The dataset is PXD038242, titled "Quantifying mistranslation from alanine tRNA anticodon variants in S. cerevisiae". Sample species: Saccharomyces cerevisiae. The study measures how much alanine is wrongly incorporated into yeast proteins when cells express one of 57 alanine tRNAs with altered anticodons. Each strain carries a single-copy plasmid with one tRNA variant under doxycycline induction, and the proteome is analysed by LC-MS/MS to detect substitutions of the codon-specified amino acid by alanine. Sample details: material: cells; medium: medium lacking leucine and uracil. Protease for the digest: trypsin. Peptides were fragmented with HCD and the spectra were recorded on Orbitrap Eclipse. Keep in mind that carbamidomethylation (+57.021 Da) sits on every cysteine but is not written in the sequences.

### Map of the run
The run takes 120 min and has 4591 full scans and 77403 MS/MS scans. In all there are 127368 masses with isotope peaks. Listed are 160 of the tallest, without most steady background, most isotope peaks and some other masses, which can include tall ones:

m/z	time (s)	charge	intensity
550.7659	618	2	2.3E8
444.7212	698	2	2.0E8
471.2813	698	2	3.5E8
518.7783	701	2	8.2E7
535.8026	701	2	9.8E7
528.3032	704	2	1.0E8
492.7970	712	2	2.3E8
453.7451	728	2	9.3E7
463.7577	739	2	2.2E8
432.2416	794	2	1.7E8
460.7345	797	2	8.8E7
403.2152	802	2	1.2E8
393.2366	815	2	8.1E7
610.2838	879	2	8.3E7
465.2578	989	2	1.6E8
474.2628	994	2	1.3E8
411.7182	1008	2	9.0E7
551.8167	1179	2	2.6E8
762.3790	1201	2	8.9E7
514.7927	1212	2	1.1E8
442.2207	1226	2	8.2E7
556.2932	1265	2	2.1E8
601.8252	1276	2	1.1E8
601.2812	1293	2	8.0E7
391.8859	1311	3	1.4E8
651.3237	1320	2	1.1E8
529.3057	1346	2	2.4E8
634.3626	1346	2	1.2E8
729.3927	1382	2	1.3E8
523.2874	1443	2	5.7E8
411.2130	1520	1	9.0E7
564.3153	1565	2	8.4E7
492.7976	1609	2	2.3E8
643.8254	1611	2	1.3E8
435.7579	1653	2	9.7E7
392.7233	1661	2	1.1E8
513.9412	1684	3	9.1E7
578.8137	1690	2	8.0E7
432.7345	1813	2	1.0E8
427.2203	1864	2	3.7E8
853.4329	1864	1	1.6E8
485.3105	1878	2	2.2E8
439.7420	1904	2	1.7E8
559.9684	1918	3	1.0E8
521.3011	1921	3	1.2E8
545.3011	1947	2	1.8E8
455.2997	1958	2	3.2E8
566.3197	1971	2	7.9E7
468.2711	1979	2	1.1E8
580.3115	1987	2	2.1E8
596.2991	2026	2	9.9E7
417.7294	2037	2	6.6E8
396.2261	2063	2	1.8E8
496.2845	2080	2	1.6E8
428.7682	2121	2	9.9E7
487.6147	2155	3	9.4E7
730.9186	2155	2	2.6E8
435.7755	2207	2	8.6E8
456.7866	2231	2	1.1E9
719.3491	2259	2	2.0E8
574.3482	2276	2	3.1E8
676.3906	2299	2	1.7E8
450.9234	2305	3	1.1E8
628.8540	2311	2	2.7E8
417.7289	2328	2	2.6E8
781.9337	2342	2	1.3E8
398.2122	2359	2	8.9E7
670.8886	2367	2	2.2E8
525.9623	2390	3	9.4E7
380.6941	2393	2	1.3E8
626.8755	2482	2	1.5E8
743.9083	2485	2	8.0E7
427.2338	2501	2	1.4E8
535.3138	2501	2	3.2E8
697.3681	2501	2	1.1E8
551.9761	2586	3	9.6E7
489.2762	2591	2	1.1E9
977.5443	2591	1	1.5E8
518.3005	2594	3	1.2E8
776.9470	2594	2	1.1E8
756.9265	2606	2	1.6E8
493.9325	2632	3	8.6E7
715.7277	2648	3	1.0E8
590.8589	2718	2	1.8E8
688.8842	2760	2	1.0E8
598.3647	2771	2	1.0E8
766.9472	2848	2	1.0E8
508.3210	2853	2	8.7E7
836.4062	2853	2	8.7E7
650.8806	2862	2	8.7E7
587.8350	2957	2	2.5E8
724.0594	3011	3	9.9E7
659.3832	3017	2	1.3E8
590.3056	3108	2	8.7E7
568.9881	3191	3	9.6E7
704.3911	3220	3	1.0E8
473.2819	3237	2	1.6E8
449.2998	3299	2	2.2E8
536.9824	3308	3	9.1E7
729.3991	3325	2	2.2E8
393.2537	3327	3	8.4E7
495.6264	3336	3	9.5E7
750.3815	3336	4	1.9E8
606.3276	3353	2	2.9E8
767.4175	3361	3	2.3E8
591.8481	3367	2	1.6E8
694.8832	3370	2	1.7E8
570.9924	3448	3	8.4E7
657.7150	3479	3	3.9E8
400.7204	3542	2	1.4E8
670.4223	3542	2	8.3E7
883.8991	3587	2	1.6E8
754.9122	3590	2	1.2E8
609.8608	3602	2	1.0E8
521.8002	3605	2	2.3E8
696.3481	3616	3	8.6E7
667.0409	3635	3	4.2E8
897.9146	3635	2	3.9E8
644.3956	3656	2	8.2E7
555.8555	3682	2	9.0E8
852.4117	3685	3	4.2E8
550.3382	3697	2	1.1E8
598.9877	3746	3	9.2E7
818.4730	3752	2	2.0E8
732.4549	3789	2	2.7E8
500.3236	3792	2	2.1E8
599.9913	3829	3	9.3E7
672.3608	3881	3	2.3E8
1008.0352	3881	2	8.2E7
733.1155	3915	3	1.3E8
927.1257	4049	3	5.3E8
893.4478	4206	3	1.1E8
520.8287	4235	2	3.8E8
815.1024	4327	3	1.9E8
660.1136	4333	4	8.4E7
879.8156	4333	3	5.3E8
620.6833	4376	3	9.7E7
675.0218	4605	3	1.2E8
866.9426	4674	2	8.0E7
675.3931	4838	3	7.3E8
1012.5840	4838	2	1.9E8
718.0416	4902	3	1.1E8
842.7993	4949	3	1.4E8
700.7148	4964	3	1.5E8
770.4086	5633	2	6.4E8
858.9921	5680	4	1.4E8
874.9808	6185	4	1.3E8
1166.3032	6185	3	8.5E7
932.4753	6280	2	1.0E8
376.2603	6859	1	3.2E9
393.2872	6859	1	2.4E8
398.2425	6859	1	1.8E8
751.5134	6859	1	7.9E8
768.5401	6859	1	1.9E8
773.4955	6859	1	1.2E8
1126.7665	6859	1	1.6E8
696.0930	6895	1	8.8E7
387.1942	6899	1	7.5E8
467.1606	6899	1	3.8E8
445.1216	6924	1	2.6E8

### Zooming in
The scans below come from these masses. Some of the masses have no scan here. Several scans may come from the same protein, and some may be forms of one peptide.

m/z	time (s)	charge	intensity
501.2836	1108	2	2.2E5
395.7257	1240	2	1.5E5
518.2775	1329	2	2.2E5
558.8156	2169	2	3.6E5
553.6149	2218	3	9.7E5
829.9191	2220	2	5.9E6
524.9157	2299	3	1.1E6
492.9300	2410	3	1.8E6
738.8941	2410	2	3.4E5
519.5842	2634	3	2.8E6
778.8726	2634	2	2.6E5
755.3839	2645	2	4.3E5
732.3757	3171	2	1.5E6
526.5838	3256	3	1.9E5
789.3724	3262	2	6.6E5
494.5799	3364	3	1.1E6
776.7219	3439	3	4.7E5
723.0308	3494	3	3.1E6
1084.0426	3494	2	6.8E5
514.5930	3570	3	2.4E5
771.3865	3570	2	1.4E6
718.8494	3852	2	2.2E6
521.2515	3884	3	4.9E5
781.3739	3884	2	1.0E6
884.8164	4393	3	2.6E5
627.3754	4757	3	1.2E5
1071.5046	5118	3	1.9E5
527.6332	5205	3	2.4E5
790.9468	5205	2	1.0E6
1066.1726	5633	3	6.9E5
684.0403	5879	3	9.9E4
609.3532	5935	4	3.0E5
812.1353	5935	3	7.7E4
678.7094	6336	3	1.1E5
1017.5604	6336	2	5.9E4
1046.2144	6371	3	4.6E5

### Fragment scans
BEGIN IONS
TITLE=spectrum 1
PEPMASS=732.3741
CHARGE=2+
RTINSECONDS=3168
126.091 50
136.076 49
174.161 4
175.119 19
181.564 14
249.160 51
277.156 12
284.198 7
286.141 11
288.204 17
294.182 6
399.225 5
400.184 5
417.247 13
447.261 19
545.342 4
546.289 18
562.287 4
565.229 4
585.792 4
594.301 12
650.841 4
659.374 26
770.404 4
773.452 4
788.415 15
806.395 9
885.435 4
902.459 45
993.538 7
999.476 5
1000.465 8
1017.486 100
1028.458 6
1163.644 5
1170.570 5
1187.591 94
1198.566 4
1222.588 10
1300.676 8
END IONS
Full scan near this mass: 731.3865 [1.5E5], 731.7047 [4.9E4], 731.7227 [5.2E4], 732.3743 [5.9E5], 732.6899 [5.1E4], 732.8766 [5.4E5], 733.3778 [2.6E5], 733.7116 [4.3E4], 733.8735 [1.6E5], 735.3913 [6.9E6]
Matches:
* YLK(ac)DNELEELR	0.99
Assigned peaks:
- Imm-K(ac)-17, 126.09
- Imm-Y, 136.08
- y1, 175.12
- a2, 249.16
- b2, 277.16
- int(LK(ac)), 284.20
- int(K(ac)D), 286.14
- y2, 288.20
- int(LK(ac)D), 399.23
- int(K(ac)DN), 400.18
- y3, 417.25
- b3, 447.26
- y4, 546.29
- b4, 562.29
- y9-17^2+, 585.79
- y9^2+, 594.30
- y10^2+, 650.84
- y5, 659.37
- y6-18, 770.40
- y6, 788.42
- y7-17, 885.44
- y7, 902.46
- y8-18, 999.48
- y8-17, 1000.47
- y8, 1017.49
- y9-17, 1170.57
- y9, 1187.59
- y10, 1300.68

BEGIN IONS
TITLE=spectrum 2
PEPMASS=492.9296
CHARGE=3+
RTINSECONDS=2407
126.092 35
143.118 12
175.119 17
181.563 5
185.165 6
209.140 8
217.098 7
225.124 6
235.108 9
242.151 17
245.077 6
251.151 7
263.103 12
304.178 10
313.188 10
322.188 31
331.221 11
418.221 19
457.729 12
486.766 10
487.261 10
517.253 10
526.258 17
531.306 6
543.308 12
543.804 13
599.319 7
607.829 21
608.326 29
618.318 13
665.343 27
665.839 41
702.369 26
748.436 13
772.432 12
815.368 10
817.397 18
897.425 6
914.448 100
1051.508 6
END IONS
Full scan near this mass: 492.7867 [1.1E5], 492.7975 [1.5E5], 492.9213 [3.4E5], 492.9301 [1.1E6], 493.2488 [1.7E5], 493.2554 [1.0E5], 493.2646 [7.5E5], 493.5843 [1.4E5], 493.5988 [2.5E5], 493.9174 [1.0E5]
Matches:
* AK(ac)ALHPDGNIGWR	0.99
Assigned peaks:
- Imm-K(ac)-17, 126.09
- Imm-K(ac), 143.12
- y1, 175.12
- b2-17, 225.12
- b2, 242.15
- int(LH), 251.15
- b3, 313.19
- int(ALH), 322.19
- y3, 418.22
- y8^2+, 457.73
- y9-18^2+, 517.25
- y9^2+, 526.26
- y4, 531.31
- y11^2+, 618.32
- y6, 702.37
- y7, 817.40
- y8-17, 897.43
- y8, 914.45
- y9, 1051.51

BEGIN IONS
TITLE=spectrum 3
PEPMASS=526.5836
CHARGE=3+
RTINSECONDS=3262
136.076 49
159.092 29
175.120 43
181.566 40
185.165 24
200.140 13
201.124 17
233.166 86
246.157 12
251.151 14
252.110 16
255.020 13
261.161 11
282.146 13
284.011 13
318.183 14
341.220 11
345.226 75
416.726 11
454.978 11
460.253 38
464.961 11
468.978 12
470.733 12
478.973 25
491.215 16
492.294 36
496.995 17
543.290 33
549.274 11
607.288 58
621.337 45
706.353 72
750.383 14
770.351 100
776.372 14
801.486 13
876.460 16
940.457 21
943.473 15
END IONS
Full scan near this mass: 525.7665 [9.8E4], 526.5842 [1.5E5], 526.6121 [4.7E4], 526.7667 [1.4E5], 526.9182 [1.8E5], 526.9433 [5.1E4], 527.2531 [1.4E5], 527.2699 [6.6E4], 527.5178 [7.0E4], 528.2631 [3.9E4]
Matches:
* FIDDFK(ac)YM(ox)DK(ac)R	0.90
Assigned peaks:
- Imm-Y, 136.08
- y1, 175.12
- a2, 233.17
- b2, 261.16
- int(FK(ac)), 318.18
- y2, 345.23
- y3, 460.25
- y6^2+, 470.73
- b4, 491.22
- y4-64, 543.29
- y4, 607.29
- y5-64, 706.35
- y5, 770.35
- y6-64, 876.46
- y6, 940.46

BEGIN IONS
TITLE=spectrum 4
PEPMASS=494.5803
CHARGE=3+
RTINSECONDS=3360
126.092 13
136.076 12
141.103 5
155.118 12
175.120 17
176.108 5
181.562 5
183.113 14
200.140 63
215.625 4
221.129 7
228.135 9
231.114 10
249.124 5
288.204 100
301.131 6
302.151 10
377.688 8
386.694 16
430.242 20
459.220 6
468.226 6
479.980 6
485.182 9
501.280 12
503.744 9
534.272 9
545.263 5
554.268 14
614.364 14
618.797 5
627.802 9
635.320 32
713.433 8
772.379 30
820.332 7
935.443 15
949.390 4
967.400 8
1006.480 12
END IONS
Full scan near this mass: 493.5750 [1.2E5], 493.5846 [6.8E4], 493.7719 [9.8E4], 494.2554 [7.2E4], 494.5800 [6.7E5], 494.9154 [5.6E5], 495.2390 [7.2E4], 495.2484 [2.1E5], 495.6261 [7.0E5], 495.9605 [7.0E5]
Matches:
* NLFTAYHTMDIR	0.99
Assigned peaks:
- Imm-Y, 136.08
- y1, 175.12
- a2, 200.14
- int(FT-28), 221.13
- b2, 228.14
- int(FT-18), 231.11
- int(FT), 249.12
- y2, 288.20
- int(YH), 301.13
- y6-18^2+, 377.69
- y6^2+, 386.69
- b4-17, 459.22
- y7^2+, 468.23
- int(HTMD), 485.18
- y8^2+, 503.74
- y4, 534.27
- y9-18^2+, 545.26
- y9^2+, 554.27
- y10-18^2+, 618.80
- y10^2+, 627.80
- y5, 635.32
- y6, 772.38
- y7, 935.44
- y8, 1006.48

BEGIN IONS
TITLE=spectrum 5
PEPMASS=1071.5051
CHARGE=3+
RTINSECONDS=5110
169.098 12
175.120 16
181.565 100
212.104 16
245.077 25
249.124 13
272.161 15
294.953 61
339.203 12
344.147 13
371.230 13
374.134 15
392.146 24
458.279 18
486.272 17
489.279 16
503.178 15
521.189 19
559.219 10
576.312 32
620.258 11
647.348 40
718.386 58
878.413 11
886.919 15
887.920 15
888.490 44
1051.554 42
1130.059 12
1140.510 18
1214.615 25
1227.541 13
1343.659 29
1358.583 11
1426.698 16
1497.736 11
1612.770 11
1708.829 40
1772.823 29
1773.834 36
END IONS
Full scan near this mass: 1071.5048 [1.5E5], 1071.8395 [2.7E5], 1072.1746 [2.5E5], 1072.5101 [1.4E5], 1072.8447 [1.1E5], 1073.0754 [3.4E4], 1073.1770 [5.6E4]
Matches:
* EFDEVYTAPALGFPNAM(ox)EYYK(ac)AASSINR	0.90
Assigned peaks:
- int(AP), 169.10
- y1, 175.12
- int(PN), 212.10
- int(DE), 245.08
- a2, 249.12
- int(PALG), 339.20
- int(DEV), 344.15
- b3-18, 374.13
- b3, 392.15
- int(PALGF), 486.27
- y4, 489.28
- b4-18, 503.18
- b4, 521.19
- int(PNAM(ox)E), 559.22
- y5, 576.31
- b5, 620.26
- y6, 647.35
- y7, 718.39
- y15-17^2+, 878.41
- y15^2+, 886.92
- y8, 888.49
- y9, 1051.55
- y10, 1214.62
- y11, 1343.66
- y12-64, 1426.70
- y13-64, 1497.74
- y15-64, 1708.83
- y15, 1772.82
- y15 isotope, 1773.83

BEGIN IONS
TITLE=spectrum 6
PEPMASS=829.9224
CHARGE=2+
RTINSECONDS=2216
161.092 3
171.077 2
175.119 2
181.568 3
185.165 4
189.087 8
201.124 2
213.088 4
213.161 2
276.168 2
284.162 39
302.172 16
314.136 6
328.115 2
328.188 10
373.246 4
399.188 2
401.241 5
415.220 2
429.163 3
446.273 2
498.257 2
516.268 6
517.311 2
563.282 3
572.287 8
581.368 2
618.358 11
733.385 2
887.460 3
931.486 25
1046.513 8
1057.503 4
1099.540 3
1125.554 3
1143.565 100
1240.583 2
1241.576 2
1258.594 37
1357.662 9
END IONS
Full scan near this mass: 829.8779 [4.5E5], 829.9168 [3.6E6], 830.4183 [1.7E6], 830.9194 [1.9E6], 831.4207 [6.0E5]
Matches:
* TSLVDPDTPDTAK(ac)TR	0.99
Assigned peaks:
- a2, 161.09
- b2-18, 171.08
- y1, 175.12
- int(LV-28), 185.17
- b2, 189.09
- int(SL), 201.12
- int(DP), 213.09
- int(LV), 213.16
- y2, 276.17
- b3-18, 284.16
- b3, 302.17
- int(PDT), 314.14
- int(DPD), 328.12
- int(LVD), 328.19
- a4, 373.25
- b4, 401.24
- int(SLVD), 415.22
- int(DPDT), 429.16
- y3, 446.27
- b5-18, 498.26
- b5, 516.27
- y4, 517.31
- y10-18^2+, 563.28
- y10^2+, 572.29
- y5, 618.36
- y6, 733.39
- y8, 931.49
- y9, 1046.51
- y10-18, 1125.55
- y10, 1143.57
- y11-18, 1240.58
- y11-17, 1241.58
- y11, 1258.59
- y12, 1357.66

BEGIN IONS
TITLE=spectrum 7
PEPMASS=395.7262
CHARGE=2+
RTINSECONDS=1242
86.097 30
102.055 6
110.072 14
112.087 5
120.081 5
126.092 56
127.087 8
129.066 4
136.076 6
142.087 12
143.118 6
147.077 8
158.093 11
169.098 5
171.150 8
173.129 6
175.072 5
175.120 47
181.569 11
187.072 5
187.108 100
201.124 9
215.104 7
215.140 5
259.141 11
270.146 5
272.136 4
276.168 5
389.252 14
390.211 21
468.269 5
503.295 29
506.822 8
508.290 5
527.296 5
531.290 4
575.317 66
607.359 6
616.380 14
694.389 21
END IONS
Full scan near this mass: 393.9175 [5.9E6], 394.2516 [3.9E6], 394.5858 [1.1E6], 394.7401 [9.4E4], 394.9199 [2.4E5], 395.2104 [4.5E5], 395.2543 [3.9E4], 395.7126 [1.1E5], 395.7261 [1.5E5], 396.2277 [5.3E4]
Matches:
* SSLLTNR	0.70
Assigned peaks:
- Imm-L/I, 86.10
- Imm-R-17, 112.09
- a2, 147.08
- y1-17, 158.09
- b2, 175.07
- y1, 175.12
- b3-18, 270.15
- y2-17, 272.14
- y3, 390.21
- y4, 503.30
- y5, 616.38

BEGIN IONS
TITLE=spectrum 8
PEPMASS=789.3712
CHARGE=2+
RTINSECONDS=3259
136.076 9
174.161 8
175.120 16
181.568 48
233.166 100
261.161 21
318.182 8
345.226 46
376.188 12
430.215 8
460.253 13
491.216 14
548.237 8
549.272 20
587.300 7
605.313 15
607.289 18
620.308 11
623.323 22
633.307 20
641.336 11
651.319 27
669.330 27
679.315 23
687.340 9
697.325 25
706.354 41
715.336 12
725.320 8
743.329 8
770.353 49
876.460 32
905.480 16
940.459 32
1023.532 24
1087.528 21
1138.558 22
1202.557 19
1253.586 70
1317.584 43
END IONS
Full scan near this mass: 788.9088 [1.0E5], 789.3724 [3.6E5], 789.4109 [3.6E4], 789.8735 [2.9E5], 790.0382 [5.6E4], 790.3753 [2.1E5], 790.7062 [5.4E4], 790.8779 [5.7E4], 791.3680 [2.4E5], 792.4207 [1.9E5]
Same neutral mass as scan 3, at another charge and at about the same time. The peaks in common include that scan's b2, b4, y1, y2, y3, y4, y5 and y6.
Matches:
* FIDDFK(ac)YM(ox)DK(ac)R	0.90
Assigned peaks:
- Imm-Y, 136.08
- y1, 175.12
- a2, 233.17
- b2, 261.16
- int(FK(ac)), 318.18
- y2, 345.23
- b3, 376.19
- y3, 460.25
- b4, 491.22
- int(DDFK(ac)), 548.24
- y4, 607.29
- y5-64, 706.35
- y5, 770.35
- y6-64, 876.46
- y6, 940.46
- y7-64, 1023.53
- y7, 1087.53
- y8-64, 1138.56
- y8, 1202.56
- y9-64, 1253.59
- y9, 1317.58

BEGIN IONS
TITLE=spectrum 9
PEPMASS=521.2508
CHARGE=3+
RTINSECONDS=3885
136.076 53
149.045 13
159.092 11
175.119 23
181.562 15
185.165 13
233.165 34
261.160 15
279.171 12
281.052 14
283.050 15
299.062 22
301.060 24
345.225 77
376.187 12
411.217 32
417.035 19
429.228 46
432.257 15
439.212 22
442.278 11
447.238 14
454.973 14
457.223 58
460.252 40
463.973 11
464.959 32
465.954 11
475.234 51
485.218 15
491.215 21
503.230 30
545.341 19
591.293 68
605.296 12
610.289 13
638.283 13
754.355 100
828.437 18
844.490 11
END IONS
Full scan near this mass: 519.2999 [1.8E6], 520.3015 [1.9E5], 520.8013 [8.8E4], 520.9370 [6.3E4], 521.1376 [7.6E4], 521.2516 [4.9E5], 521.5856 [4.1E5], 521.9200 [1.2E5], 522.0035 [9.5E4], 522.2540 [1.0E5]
Compared with scan 8, the neutral mass is about 16.00 Da lighter. Recurring here: that scan's b2, b3, b4, y1, y2 and y3. Moved by the same mass: scan 8's y4 to 591.29, y5 to 754.36.
Matches:
* FIDDFK(ac)YMDK(ac)R	0.90
Assigned peaks:
- Imm-Y, 136.08
- y1, 175.12
- a2, 233.17
- b2, 261.16
- y2, 345.23
- b3, 376.19
- y3, 460.25
- b4, 491.22
- y4, 591.29
- a5, 610.29
- b5, 638.28
- y5, 754.36

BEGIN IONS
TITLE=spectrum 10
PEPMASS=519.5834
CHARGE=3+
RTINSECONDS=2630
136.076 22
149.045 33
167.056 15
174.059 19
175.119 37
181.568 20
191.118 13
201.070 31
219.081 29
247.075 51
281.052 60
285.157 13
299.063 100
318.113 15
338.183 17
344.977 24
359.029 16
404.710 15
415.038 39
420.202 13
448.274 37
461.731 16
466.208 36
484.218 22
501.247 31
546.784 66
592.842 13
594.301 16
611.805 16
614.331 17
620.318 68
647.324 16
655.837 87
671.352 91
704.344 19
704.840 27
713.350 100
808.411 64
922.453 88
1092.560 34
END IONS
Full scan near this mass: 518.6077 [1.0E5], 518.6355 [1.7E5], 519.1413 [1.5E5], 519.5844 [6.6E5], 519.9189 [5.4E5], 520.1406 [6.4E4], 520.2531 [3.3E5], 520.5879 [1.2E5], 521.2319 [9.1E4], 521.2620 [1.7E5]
Matches:
* MDAFK(ac)NHGLYYR	0.99
Assigned peaks:
- Imm-Y, 136.08
- y1, 175.12
- a2, 219.08
- b2, 247.08
- int(K(ac)N), 285.16
- b3, 318.11
- y2, 338.18
- y6^2+, 404.71
- y7^2+, 461.73
- y3-17, 484.22
- y3, 501.25
- y8^2+, 546.78
- y9-17^2+, 611.81
- y4, 614.33
- y9^2+, 620.32
- y10-17^2+, 647.32
- y10^2+, 655.84
- y5, 671.35
- y11-18^2+, 704.34
- y11-17^2+, 704.84
- y11^2+, 713.35
- y6, 808.41
- y7, 922.45
- y8, 1092.56

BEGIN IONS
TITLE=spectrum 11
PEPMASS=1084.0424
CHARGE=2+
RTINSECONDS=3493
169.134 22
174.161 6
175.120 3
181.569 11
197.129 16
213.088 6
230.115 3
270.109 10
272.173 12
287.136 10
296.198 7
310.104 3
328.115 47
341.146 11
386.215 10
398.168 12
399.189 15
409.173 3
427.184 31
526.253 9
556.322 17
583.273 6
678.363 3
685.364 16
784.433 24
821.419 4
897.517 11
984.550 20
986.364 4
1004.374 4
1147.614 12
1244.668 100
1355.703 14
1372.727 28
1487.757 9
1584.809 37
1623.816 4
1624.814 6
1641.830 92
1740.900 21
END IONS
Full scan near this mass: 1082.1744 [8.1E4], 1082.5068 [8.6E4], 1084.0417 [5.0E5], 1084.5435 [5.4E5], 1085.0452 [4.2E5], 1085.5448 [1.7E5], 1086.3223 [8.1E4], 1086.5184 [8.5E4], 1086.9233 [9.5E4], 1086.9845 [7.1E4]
Matches:
* DDPVVGPDQPYSIVEK(ac)NPR	0.95
Assigned peaks:
- int(PV-28), 169.13
- y1, 175.12
- int(PV), 197.13
- int(DP), 213.09
- int(GPD), 270.11
- y2, 272.17
- int(PVV), 296.20
- b3-18, 310.10
- b3, 328.12
- int(PDQ), 341.15
- y3, 386.22
- int(GPDQ), 398.17
- a4, 399.19
- b4-18, 409.17
- b4, 427.18
- b5, 526.25
- y4, 556.32
- b6, 583.27
- y5, 685.36
- y6, 784.43
- y14^2+, 821.42
- y7, 897.52
- y8, 984.55
- y9, 1147.61
- y10, 1244.67
- y11-17, 1355.70
- y11, 1372.73
- y12, 1487.76
- y13, 1584.81
- y14-18, 1623.82
- y14-17, 1624.81
- y14, 1641.83
- y15, 1740.90

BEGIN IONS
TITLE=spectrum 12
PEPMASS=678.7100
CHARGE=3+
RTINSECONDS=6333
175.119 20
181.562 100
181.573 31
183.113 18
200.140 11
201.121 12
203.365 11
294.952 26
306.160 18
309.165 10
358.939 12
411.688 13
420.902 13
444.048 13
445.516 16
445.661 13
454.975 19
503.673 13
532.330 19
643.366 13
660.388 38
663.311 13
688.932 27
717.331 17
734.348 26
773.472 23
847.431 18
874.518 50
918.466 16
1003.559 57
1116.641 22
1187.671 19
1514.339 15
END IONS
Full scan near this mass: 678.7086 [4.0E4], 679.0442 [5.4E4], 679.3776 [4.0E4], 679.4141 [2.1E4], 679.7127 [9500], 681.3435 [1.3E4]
Matches:
* QVQGSYAIALETLQLLMR	0.99
Assigned peaks:
- y1, 175.12
- a2, 200.14
- y2, 306.16
- y4, 532.33
- y5-17, 643.37
- y5, 660.39
- b6, 663.31
- b7, 734.35
- y6, 773.47
- b8, 847.43
- y7, 874.52
- b9, 918.47
- y8, 1003.56
- y9, 1116.64

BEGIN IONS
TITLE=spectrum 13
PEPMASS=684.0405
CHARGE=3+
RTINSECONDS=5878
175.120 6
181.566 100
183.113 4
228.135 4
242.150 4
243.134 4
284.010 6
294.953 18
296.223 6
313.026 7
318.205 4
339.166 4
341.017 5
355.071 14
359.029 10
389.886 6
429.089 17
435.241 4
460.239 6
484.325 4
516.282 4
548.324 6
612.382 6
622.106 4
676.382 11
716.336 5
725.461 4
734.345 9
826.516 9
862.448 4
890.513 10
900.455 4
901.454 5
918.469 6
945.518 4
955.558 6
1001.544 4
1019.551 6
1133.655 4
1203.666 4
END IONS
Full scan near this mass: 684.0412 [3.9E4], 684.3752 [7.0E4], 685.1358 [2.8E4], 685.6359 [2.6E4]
Compared with scan 12, this peptide measures about 15.99 Da heavier. The peaks in common include scan 12's b7, b9 and y1. Shifted by that mass: scan 12's y4 to 548.32, y5 to 676.38, y7 to 890.51, y8 to 1019.55.
Matches:
* QVQGSYAIALETLQLLM(ox)R	0.99
Assigned peaks:
- y1, 175.12
- b2, 228.14
- b3-17, 339.17
- y3, 435.24
- y4-64, 484.33
- y4, 548.32
- y5-64, 612.38
- y5, 676.38
- b7-18, 716.34
- b7, 734.35
- y7-64, 826.52
- y7, 890.51
- b9-18, 900.46
- b9-17, 901.45
- b9, 918.47
- y8-64, 955.56
- y8-18, 1001.54
- y8, 1019.55
- y10, 1203.67

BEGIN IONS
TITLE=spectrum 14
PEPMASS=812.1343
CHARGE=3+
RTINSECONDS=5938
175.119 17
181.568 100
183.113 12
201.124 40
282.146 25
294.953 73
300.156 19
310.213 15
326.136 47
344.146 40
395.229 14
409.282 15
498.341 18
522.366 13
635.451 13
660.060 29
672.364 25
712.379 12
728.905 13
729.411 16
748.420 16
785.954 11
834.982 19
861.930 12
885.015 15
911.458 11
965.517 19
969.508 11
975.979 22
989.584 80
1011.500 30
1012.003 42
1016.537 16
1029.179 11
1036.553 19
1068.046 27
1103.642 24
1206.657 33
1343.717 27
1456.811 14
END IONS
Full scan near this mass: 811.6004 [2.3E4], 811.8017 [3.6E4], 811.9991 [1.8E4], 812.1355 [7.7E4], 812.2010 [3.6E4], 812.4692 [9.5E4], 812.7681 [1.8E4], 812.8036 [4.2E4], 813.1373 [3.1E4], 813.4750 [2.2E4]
Matches:
* EVDLPLVVILHGLAGGSHEPIIR	0.99
Assigned peaks:
- y1, 175.12
- a2, 201.12
- int(PLV), 310.21
- b3-18, 326.14
- b3, 344.15
- int(PLVV), 409.28
- y4, 498.34
- int(PLVVI), 522.37
- int(PLVVIL), 635.45
- y13^2+, 672.36
- y14^2+, 728.91
- y14^2+ isotope, 729.41
- b7-18, 748.42
- y16^2+, 834.98
- y9, 965.52
- y19^2+, 989.58
- y10, 1036.55
- y21^2+, 1103.64
- y12, 1206.66
- y13, 1343.72
- y14, 1456.81

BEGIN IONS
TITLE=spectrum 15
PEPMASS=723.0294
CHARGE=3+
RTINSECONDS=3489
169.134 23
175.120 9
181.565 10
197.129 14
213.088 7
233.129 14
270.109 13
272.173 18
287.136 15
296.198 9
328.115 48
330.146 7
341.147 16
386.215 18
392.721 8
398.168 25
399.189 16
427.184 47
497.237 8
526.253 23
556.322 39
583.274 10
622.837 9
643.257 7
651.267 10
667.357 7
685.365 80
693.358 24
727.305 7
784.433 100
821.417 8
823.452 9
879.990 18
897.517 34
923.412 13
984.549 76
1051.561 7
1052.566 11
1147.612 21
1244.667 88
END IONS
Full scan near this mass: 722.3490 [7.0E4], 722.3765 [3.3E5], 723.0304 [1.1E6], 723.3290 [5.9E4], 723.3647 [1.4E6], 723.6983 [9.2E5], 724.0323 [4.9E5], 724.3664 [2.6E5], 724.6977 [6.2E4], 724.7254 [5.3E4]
Same neutral mass as scan 11, at another charge and at about the same time. Shared peaks include scan 11's y4, y5, y6, y7, y8, y9, y10 and y14^2+.
Matches:
* DDPVVGPDQPYSIVEK(ac)NPR	0.98
Assigned peaks:
- int(PV-28), 169.13
- y1, 175.12
- int(PV), 197.13
- int(DP), 213.09
- int(GPD), 270.11
- y2, 272.17
- int(PVV), 296.20
- b3, 328.12
- int(PDQ), 341.15
- y3, 386.22
- y6^2+, 392.72
- int(GPDQ), 398.17
- a4, 399.19
- b4, 427.18
- b5, 526.25
- y4, 556.32
- b6, 583.27
- y10^2+, 622.84
- y5-18, 667.36
- y5, 685.37
- y6, 784.43
- y14^2+, 821.42
- y7, 897.52
- b9, 923.41
- y8, 984.55
- y9, 1147.61
- y10, 1244.67

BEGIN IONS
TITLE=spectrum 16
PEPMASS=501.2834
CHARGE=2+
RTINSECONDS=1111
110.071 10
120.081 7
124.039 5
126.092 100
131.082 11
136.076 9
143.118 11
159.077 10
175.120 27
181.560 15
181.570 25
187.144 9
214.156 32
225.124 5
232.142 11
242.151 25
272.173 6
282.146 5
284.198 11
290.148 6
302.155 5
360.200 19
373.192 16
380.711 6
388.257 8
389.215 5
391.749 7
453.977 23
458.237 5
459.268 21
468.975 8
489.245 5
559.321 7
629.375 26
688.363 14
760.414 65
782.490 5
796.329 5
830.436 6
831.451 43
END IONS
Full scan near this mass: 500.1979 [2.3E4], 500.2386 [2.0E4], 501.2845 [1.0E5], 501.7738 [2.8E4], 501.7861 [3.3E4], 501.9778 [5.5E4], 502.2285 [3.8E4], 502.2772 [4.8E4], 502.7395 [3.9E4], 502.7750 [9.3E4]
Matches:
* K(ac)MAAVGINR	0.75
Assigned peaks:
- Imm-K(ac)-17, 126.09
- a1, 143.12
- y1, 175.12
- int(AAV), 242.15
- b2, 302.16
- b3, 373.19
- y4, 459.27
- y6, 629.38
- y8, 831.45

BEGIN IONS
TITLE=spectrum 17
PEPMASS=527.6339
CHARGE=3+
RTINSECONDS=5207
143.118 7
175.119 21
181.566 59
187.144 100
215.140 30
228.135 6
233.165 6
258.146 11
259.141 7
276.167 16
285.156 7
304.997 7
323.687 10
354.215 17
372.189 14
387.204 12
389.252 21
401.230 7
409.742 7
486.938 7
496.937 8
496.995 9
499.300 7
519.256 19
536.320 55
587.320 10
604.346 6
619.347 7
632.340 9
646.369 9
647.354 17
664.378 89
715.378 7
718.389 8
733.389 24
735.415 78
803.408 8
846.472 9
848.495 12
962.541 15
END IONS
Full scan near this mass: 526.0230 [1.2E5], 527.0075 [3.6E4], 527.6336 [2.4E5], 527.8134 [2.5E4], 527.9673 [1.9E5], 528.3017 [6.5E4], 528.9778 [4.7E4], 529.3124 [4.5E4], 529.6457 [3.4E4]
Matches:
* TLFSK(ac)NIAQFLTR	0.98
Assigned peaks:
- Imm-K(ac), 143.12
- y1, 175.12
- a2, 187.14
- b2, 215.14
- int(NI), 228.14
- int(SK(ac)), 258.15
- y2-17, 259.14
- y2, 276.17
- int(K(ac)N), 285.16
- y5-18^2+, 323.69
- int(SK(ac)N), 372.19
- y3, 389.25
- int(FSK(ac)N), 519.26
- y4, 536.32
- b5, 619.35
- y5-18, 646.37
- y5-17, 647.35
- y5, 664.38
- b6-18, 715.38
- y6-17, 718.39
- b6, 733.39
- y6, 735.42
- b7, 846.47
- y7, 848.50
- y8, 962.54

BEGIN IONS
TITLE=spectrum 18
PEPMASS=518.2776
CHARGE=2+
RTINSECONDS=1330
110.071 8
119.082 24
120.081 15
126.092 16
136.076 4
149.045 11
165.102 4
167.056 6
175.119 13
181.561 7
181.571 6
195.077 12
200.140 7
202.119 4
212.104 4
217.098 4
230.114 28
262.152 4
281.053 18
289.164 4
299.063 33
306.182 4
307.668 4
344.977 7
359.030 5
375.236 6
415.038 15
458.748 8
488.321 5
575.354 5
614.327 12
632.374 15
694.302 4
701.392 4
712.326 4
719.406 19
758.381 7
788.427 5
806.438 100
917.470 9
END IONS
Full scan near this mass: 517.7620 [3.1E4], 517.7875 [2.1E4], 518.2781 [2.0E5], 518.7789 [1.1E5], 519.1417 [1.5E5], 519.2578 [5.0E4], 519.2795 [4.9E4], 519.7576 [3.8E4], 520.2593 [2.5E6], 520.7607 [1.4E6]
Matches:
* TQSSGSLLSR	0.99
Assigned peaks:
- y1, 175.12
- a2, 202.12
- b2-18, 212.10
- b2, 230.11
- y2, 262.15
- y3, 375.24
- y9-18^2+, 458.75
- y4, 488.32
- y5, 575.35
- y6, 632.37
- y7-18, 701.39
- y7, 719.41
- y8-18, 788.43
- y8, 806.44
- y9-17, 917.47

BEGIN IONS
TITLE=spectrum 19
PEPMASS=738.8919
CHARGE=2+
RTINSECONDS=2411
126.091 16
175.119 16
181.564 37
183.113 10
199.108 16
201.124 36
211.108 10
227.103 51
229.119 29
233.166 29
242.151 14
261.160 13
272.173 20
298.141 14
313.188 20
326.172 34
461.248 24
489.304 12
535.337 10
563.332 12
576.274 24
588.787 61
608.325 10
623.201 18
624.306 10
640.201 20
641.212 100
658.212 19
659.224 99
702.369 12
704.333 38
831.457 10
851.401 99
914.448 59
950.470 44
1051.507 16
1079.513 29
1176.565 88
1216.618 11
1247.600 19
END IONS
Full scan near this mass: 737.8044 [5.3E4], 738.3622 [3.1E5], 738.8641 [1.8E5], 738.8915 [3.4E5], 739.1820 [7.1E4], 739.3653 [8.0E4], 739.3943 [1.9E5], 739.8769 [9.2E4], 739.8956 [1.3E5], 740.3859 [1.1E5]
Same neutral mass as scan 2, in a different charge state and at about the same time. Shared peaks include scan 2's b2, b3, y1, y6, y8 and y9.
Matches:
* AK(ac)ALHPDGNIGWR	0.90
Assigned peaks:
- Imm-K(ac)-17, 126.09
- y1, 175.12
- b2, 242.15
- b3, 313.19
- a5, 535.34
- b5, 563.33
- y6, 702.37
- y8, 914.45
- y9, 1051.51

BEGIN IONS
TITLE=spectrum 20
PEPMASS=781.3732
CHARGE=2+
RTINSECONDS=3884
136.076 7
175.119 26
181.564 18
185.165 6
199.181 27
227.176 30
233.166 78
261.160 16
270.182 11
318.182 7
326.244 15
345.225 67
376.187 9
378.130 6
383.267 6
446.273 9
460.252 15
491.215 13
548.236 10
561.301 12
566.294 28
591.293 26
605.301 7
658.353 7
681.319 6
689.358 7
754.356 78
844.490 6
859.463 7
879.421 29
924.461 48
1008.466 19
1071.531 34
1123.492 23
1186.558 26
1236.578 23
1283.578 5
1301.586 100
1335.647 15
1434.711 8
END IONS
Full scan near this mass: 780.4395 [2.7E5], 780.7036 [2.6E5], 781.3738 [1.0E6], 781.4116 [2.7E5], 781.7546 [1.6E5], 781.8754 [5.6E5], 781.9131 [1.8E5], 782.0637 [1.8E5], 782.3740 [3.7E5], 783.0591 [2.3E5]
The same neutral mass as scan 9, in a different charge state and at about the same time. Recurring here: scan 9's b2, b3, b4, y1, y2, y3, y4 and y5.
Matches:
* FIDDFK(ac)YMDK(ac)R	0.90
Assigned peaks:
- Imm-Y, 136.08
- y1, 175.12
- a2, 233.17
- b2, 261.16
- int(FK(ac)), 318.18
- y2, 345.23
- b3, 376.19
- int(DDF), 378.13
- y3, 460.25
- b4, 491.22
- int(DDFK(ac)), 548.24
- y4, 591.29
- y5, 754.36
- y6, 924.46
- y7, 1071.53
- y8, 1186.56
- y9-18, 1283.58
- y9, 1301.59

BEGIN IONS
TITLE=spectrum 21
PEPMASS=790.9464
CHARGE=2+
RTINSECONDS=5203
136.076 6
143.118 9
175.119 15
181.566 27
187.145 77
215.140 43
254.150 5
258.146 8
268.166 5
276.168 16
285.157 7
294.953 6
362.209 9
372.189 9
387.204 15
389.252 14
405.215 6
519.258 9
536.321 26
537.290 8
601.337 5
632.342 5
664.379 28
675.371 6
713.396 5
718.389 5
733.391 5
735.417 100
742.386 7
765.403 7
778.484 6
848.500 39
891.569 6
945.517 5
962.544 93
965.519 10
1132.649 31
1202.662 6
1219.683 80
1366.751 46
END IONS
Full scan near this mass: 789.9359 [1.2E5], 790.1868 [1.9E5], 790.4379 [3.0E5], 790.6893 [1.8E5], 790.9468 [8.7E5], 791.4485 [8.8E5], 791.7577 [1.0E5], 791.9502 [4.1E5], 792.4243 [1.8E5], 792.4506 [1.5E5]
Same neutral mass as scan 17, in a different charge state and at about the same time. The peaks in common include that scan's y1, y2, y3, y4, y5, y6, y7 and y8.
Matches:
* TLFSK(ac)NIAQFLTR	0.99
Assigned peaks:
- Imm-K(ac), 143.12
- y1, 175.12
- a2, 187.15
- b2, 215.14
- int(SK(ac)), 258.15
- y2, 276.17
- int(K(ac)N), 285.16
- b3, 362.21
- int(SK(ac)N), 372.19
- int(FSK(ac)-18), 387.20
- y3, 389.25
- int(FSK(ac)), 405.22
- int(FSK(ac)N), 519.26
- y4, 536.32
- b5-18, 601.34
- y5, 664.38
- y11-17^2+, 675.37
- y6-17, 718.39
- b6, 733.39
- y6, 735.42
- y7, 848.50
- y8-17, 945.52
- y8, 962.54
- y9, 1132.65
- y10-17, 1202.66
- y10, 1219.68
- y11, 1366.75

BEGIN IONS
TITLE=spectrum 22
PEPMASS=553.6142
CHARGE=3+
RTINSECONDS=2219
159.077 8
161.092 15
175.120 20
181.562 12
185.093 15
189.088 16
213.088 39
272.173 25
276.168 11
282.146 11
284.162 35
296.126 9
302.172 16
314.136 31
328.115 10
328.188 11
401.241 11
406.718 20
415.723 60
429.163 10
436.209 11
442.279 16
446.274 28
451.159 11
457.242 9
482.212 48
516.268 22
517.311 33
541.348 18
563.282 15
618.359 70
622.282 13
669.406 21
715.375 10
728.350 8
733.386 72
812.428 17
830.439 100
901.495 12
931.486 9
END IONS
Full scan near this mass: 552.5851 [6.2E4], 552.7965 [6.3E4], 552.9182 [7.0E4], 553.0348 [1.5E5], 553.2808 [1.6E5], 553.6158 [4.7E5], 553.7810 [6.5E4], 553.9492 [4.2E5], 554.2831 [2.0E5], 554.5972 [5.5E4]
The same neutral mass as scan 6, at another charge and at about the same time. The peaks in common include scan 6's b5, y1, y2, y3, y4, y5, y6 and y8.
Matches:
* TSLVDPDTPDTAK(ac)TR	0.99
Assigned peaks:
- a2, 161.09
- y1, 175.12
- int(DP-28), 185.09
- b2, 189.09
- int(DP), 213.09
- y2, 276.17
- b3-18, 284.16
- int(PDT-18), 296.13
- b3, 302.17
- int(PDT), 314.14
- int(DPD), 328.12
- int(LVD), 328.19
- b4, 401.24
- y7-18^2+, 406.72
- y7^2+, 415.72
- int(DPDT), 429.16
- y3, 446.27
- y8-18^2+, 457.24
- b5, 516.27
- y4, 517.31
- y10-18^2+, 563.28
- y5, 618.36
- y6-18, 715.38
- b7, 728.35
- y6, 733.39
- y7-18, 812.43
- y7, 830.44
- y8, 931.49

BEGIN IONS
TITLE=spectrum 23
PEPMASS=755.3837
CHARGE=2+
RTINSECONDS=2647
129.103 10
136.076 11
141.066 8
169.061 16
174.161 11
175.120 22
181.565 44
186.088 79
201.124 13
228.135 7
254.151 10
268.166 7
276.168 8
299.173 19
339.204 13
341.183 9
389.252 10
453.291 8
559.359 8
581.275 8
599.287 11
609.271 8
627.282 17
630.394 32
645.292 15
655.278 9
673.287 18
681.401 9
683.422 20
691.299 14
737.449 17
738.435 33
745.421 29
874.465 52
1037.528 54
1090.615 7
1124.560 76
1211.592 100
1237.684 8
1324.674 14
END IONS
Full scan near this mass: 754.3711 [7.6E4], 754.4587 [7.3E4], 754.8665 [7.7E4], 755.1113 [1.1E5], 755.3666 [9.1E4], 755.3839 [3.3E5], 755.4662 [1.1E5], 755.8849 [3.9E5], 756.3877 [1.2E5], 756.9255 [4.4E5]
Matches:
* ANLSSYEDAK(ac)LTR	0.99
Assigned peaks:
- Imm-Y, 136.08
- b2-17, 169.06
- y1, 175.12
- b2, 186.09
- int(LS), 201.12
- int(NL), 228.14
- y2, 276.17
- b3, 299.17
- y3, 389.25
- y4, 559.36
- y5, 630.39
- y6, 745.42
- y7, 874.47
- y8, 1037.53
- y9, 1124.56
- y10, 1211.59
- y11, 1324.67

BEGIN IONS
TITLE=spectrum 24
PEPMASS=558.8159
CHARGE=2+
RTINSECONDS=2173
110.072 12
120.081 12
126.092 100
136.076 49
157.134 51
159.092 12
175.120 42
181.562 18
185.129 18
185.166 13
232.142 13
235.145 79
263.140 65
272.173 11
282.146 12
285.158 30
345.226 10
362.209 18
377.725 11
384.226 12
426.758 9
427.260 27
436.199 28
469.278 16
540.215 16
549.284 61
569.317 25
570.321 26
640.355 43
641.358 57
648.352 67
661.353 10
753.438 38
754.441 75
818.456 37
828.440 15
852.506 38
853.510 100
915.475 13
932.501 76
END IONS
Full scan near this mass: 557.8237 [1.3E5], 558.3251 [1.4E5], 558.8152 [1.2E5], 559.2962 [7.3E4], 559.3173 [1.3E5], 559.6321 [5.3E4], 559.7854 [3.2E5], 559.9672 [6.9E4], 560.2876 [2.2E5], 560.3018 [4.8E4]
Matches:
* AINK(ac)VLCTR	0.99
Assigned peaks:
- Imm-K(ac)-17, 126.09
- a2, 157.13
- y1, 175.12
- b2, 185.13
- b4^2+, 235.15
- b3-17, 282.15
- int(NK(ac)V), 384.23
- y3, 436.20
- b4, 469.28
- y4, 549.28
- y5, 648.35
- y6, 818.46
- y7-17, 915.48
- y7, 932.50

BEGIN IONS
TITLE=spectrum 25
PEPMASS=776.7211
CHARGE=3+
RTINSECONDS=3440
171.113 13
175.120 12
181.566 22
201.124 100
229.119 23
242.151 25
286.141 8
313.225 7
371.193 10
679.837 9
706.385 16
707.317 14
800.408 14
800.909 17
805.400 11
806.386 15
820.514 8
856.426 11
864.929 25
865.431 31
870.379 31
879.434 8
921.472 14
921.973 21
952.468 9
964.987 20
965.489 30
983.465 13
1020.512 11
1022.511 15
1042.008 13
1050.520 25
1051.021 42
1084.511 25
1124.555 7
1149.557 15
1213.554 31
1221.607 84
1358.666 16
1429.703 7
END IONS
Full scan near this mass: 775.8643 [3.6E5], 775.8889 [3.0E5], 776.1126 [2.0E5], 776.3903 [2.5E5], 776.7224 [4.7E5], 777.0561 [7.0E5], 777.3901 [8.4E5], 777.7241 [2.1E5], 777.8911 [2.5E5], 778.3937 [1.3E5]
Matches:
* DLGNSLEK(ac)AHPTAFSCGNVIR	0.99
Assigned peaks:
- int(LG), 171.11
- y1, 175.12
- a2, 201.12
- b2, 229.12
- int(K(ac)A), 242.15
- b3, 286.14
- int(EK(ac)A), 371.19
- y12^2+, 679.84
- y14^2+, 800.41
- y14^2+ isotope, 800.91
- y7, 805.40
- y15^2+, 864.93
- y15^2+ isotope, 865.43
- y16^2+, 921.47
- y16^2+ isotope, 921.97
- y8, 952.47
- y17^2+, 964.99
- y17^2+ isotope, 965.49
- y19-17^2+, 1042.01
- y19^2+, 1050.52
- y19^2+ isotope, 1051.02
- y10, 1124.56
- y11, 1221.61
- y12, 1358.67
- y13, 1429.70

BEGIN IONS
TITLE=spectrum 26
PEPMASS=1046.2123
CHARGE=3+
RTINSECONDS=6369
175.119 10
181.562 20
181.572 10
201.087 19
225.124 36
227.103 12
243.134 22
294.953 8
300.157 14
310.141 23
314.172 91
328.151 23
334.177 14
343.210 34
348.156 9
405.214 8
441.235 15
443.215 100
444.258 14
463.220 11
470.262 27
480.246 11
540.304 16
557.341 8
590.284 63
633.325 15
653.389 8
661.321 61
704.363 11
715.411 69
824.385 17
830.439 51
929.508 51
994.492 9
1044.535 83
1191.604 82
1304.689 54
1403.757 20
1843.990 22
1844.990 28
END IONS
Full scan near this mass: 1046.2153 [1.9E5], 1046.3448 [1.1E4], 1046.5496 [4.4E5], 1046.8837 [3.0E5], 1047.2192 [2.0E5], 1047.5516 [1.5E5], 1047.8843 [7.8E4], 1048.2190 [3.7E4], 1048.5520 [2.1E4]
Matches: not identified

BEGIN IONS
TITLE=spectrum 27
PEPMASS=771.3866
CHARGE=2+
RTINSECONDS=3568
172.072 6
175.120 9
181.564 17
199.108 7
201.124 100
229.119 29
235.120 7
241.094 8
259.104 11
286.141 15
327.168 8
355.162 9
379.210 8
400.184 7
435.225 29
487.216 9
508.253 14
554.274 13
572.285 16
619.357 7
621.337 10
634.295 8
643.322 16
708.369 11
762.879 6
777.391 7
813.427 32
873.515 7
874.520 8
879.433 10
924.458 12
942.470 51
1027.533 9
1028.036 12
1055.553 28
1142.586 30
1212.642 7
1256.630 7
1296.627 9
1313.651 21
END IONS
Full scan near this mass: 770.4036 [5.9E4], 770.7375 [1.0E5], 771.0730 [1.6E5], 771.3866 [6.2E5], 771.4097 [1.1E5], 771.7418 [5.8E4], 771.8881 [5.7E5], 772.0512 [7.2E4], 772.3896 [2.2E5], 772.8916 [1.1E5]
Relative to scan 25, the neutral mass is about 786.38 Da lighter. Recurring here: scan 25's b2 and b3. Shifted by that mass: scan 25's y11 to 435.23 (y4 here), y12 to 572.29 (y5 here), y13 to 643.32 (y6 here).
Matches:
* DLGNSLEK(ac)AHPTAF	0.99
Assigned peaks:
- int(GN), 172.07
- int(PT), 199.11
- a2, 201.12
- b2, 229.12
- int(HP), 235.12
- int(GNS-18), 241.09
- int(GNS), 259.10
- b3, 286.14
- int(K(ac)AH), 379.21
- b4, 400.18
- y4, 435.23
- b5, 487.22
- int(EK(ac)AH), 508.25
- b10^2+, 554.27
- y5, 572.29
- y6, 643.32
- parent-17^2+, 762.88
- y7, 813.43
- y8-18, 924.46
- y8, 942.47
- y9, 1055.55
- y10, 1142.59
- y11, 1256.63
- y12-17, 1296.63
- y12, 1313.65

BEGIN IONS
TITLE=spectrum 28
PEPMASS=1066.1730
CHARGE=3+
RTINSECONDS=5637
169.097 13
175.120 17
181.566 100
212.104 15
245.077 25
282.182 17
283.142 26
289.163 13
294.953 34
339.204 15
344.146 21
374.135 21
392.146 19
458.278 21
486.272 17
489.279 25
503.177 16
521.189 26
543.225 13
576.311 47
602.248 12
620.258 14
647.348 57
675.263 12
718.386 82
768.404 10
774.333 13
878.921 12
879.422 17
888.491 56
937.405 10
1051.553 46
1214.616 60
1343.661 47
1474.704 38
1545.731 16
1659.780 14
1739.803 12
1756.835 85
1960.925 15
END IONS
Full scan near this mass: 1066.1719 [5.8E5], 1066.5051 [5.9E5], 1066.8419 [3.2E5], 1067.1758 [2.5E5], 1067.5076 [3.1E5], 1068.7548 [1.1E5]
Relative to scan 5, this peptide measures about 16.00 Da lighter. Shared peaks include scan 5's y4, y5, y6, y7, y8, y9, y10 and y11. Shifted by that mass, divided by the ion's charge: that scan's y15 to 1756.84, y15^2+ to 878.92.
Matches:
* EFDEVYTAPALGFPNAMEYYK(ac)AASSINR	0.99
Assigned peaks:
- int(AP), 169.10
- y1, 175.12
- int(PN), 212.10
- int(DE), 245.08
- int(PAL), 282.18
- int(PNA), 283.14
- y2, 289.16
- int(PALG), 339.20
- int(DEV), 344.15
- b3-18, 374.14
- b3, 392.15
- int(PALGF), 486.27
- y4, 489.28
- b4-18, 503.18
- b4, 521.19
- int(PNAME), 543.23
- y5, 576.31
- b5-18, 602.25
- b5, 620.26
- y6, 647.35
- y7, 718.39
- y15^2+, 878.92
- y15^2+ isotope, 879.42
- y8, 888.49
- y9, 1051.55
- y10, 1214.62
- y11, 1343.66
- y12, 1474.70
- y13, 1545.73
- y14, 1659.78
- y15-17, 1739.80
- y15, 1756.84
- y17, 1960.93

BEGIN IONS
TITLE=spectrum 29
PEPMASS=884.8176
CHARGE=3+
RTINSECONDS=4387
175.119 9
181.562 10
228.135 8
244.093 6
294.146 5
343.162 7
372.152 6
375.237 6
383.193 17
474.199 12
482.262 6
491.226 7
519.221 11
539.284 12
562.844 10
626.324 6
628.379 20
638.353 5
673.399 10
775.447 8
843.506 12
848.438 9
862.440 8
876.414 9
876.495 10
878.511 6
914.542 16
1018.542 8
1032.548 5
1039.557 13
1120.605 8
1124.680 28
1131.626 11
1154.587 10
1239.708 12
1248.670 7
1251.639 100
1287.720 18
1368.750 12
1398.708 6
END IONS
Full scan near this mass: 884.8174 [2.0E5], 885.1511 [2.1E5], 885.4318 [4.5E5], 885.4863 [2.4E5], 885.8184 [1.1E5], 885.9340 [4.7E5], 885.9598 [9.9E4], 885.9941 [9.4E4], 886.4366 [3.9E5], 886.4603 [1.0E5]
Matches:
* VQDLGSAISVTNVEDPLAK(ac)K(ac)QTVR	0.40
Assigned peaks:
- y1, 175.12
- b2, 228.14
- b3, 343.16
- y3, 375.24
- y9^2+, 562.84
- y5, 673.40
- y6, 843.51
- y7, 914.54
- y9, 1124.68
- y10, 1239.71
- y11, 1368.75

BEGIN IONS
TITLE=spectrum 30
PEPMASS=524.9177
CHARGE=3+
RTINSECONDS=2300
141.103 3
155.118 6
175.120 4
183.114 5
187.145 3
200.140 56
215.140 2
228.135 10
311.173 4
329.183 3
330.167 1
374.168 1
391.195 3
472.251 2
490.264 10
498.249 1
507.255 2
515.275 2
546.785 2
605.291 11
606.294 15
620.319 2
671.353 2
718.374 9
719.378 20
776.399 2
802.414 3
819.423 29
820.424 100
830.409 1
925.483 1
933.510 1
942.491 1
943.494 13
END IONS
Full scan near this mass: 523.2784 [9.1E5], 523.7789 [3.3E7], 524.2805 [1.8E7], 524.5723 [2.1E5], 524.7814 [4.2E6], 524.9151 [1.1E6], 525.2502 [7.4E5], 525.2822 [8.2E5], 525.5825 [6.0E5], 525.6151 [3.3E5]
Against scan 10, this peptide measures about 16.00 Da heavier. Shared peaks include that scan's y1, y5, y8^2+ and y9^2+.
Matches:
* M(ox)DAFK(ac)NHGLYYR	0.90
Assigned peaks:
- y1, 175.12
- y8^2+, 546.79
- y9^2+, 620.32
- y5, 671.35
Probable co-eluting peptide: NITLDVSER [z=2] - b2 228.14, b3 329.18, y3 391.20, y4 490.26, y5 605.29, y6 718.37, y7 819.42

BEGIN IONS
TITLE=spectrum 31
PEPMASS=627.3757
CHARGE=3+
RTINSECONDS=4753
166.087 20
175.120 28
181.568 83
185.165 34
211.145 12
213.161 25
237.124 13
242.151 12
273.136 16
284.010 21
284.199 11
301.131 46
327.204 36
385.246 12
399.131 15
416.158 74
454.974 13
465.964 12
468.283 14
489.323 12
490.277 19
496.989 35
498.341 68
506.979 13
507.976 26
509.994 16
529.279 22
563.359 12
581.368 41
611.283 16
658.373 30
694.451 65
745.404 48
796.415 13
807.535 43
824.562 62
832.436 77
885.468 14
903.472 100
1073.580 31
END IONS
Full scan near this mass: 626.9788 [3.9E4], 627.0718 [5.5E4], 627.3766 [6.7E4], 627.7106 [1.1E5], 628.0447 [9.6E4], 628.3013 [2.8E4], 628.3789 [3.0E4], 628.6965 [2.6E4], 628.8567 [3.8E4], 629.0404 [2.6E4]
Matches:
* LPVTK(ac)IIK(ac)ASSCPIIR	0.90
Assigned peaks:
- y1, 175.12
- b2, 211.15
- int(K(ac)A), 242.15
- int(K(ac)I), 284.20
- int(TK(ac)I), 385.25
- int(PVTK(ac)), 468.28
- b8^2+, 489.32
- y4, 498.34
- b5-18, 563.36
- b5, 581.37
- y5, 658.37
- b6, 694.45
- y6, 745.40
- b7, 807.54
- y7, 832.44
- y8-18, 885.47
- y8, 903.47
- y9, 1073.58

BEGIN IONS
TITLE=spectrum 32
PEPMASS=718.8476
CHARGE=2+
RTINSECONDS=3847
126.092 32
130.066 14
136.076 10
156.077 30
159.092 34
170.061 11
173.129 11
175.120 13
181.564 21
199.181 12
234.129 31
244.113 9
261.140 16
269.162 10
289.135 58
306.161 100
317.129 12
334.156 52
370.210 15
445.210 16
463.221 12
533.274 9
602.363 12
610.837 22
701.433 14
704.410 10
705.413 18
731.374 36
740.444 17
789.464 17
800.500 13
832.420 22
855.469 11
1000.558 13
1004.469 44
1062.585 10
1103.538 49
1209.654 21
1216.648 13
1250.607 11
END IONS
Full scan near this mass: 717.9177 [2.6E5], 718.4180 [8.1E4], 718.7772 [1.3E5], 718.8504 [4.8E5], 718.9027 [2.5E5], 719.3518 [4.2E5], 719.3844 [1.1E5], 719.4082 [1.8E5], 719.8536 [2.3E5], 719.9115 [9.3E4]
Matches:
* WFVGDTPTYTIH	0.99
Assigned peaks:
- Imm-Y, 136.08
- y1, 156.08
- Imm-W, 159.09
- y2, 269.16
- a2, 306.16
- b2, 334.16
- y3, 370.21
- int(TPTY), 463.22
- y4, 533.27
- y6, 731.37
- y7, 832.42
- y9, 1004.47
- y10, 1103.54
- y11, 1250.61

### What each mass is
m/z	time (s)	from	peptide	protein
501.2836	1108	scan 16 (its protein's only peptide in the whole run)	K(ac)MAAVGINR (uncertain)	YHL008C, if the peptide is right (rests on one peptide)
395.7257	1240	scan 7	SSLLTNR (uncertain)	DUF1, if the peptide is right
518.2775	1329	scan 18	TQSSGSLLSR	DUF1
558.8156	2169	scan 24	AINK(ac)VLCTR	SIR2
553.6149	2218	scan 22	TSLVDPDTPDTAK(ac)TR	KRE6
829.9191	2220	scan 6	TSLVDPDTPDTAK(ac)TR	KRE6
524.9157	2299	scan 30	M(ox)DAFK(ac)NHGLYYR	KRE6
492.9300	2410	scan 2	AK(ac)ALHPDGNIGWR	KRE6
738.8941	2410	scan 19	AK(ac)ALHPDGNIGWR	KRE6
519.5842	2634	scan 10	MDAFK(ac)NHGLYYR	KRE6
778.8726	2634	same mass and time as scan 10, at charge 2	MDAFK(ac)NHGLYYR	KRE6
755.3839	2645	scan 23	ANLSSYEDAK(ac)LTR	DUF1
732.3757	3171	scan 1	YLK(ac)DNELEELR	EHT1
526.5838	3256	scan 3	FIDDFK(ac)YM(ox)DK(ac)R	KRE6
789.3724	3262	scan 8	FIDDFK(ac)YM(ox)DK(ac)R	KRE6
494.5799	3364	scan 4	NLFTAYHTMDIR	EHT1
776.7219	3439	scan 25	DLGNSLEK(ac)AHPTAFSCGNVIR	GCD7
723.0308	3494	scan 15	DDPVVGPDQPYSIVEK(ac)NPR	EHT1
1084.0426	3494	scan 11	DDPVVGPDQPYSIVEK(ac)NPR	EHT1
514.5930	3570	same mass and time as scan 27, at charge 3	DLGNSLEK(ac)AHPTAF	GCD7
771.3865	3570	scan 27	DLGNSLEK(ac)AHPTAF	GCD7
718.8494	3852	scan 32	WFVGDTPTYTIH	KRE6
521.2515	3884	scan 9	FIDDFK(ac)YMDK(ac)R	KRE6
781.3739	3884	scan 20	FIDDFK(ac)YMDK(ac)R	KRE6
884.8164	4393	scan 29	VQDLGSAISVTNVEDPLAK(ac)K(ac)QTVR (only a guess)	SIR2, if the peptide is right
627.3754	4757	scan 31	LPVTK(ac)IIK(ac)ASSCPIIR	DUF1
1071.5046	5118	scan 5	EFDEVYTAPALGFPNAM(ox)EYYK(ac)AASSINR	EHT1
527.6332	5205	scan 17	TLFSK(ac)NIAQFLTR	EHT1
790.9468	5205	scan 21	TLFSK(ac)NIAQFLTR	EHT1
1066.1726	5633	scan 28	EFDEVYTAPALGFPNAMEYYK(ac)AASSINR	EHT1
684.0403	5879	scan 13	QVQGSYAIALETLQLLM(ox)R	GCD7
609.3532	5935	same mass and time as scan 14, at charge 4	EVDLPLVVILHGLAGGSHEPIIR	EHT1
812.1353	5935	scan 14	EVDLPLVVILHGLAGGSHEPIIR	EHT1
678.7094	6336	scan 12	QVQGSYAIALETLQLLMR	GCD7
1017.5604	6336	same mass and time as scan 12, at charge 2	QVQGSYAIALETLQLLMR	GCD7
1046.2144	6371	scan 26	not assigned	-

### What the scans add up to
- Scans 1, 4, 5, 11, 14, 15, 17, 21 and 28: 6 peptides of Medium-chain fatty acid ethyl ester synthase/esterase 2 (EHT1, P38295). These scans cover residues 151-184, 215-226, 293-305, 352-379 and 394-412 of its 451 residues.
- Scans 2, 3, 6, 8, 9, 10, 19, 20, 22, 30 and 32: 5 peptides of Beta-glucan synthesis-associated protein KRE6 (KRE6, P32486). These scans cover residues 238-248, 304-318, 381-392 and 594-618 of its 720 residues.
- Scans 12, 13, 25 and 27: 3 peptides of Translation initiation factor eIF2B subunit beta (GCD7, P32502). These scans cover residues 33-50 and 69-89 of its 381 residues.
- Scans 18, 23 and 31: 3 peptides of DUB-associated factor 1 (DUF1, Q99247). These scans cover residues 346-358, 666-675 and 814-829 of its 1116 residues. Scan 7 may belong here too.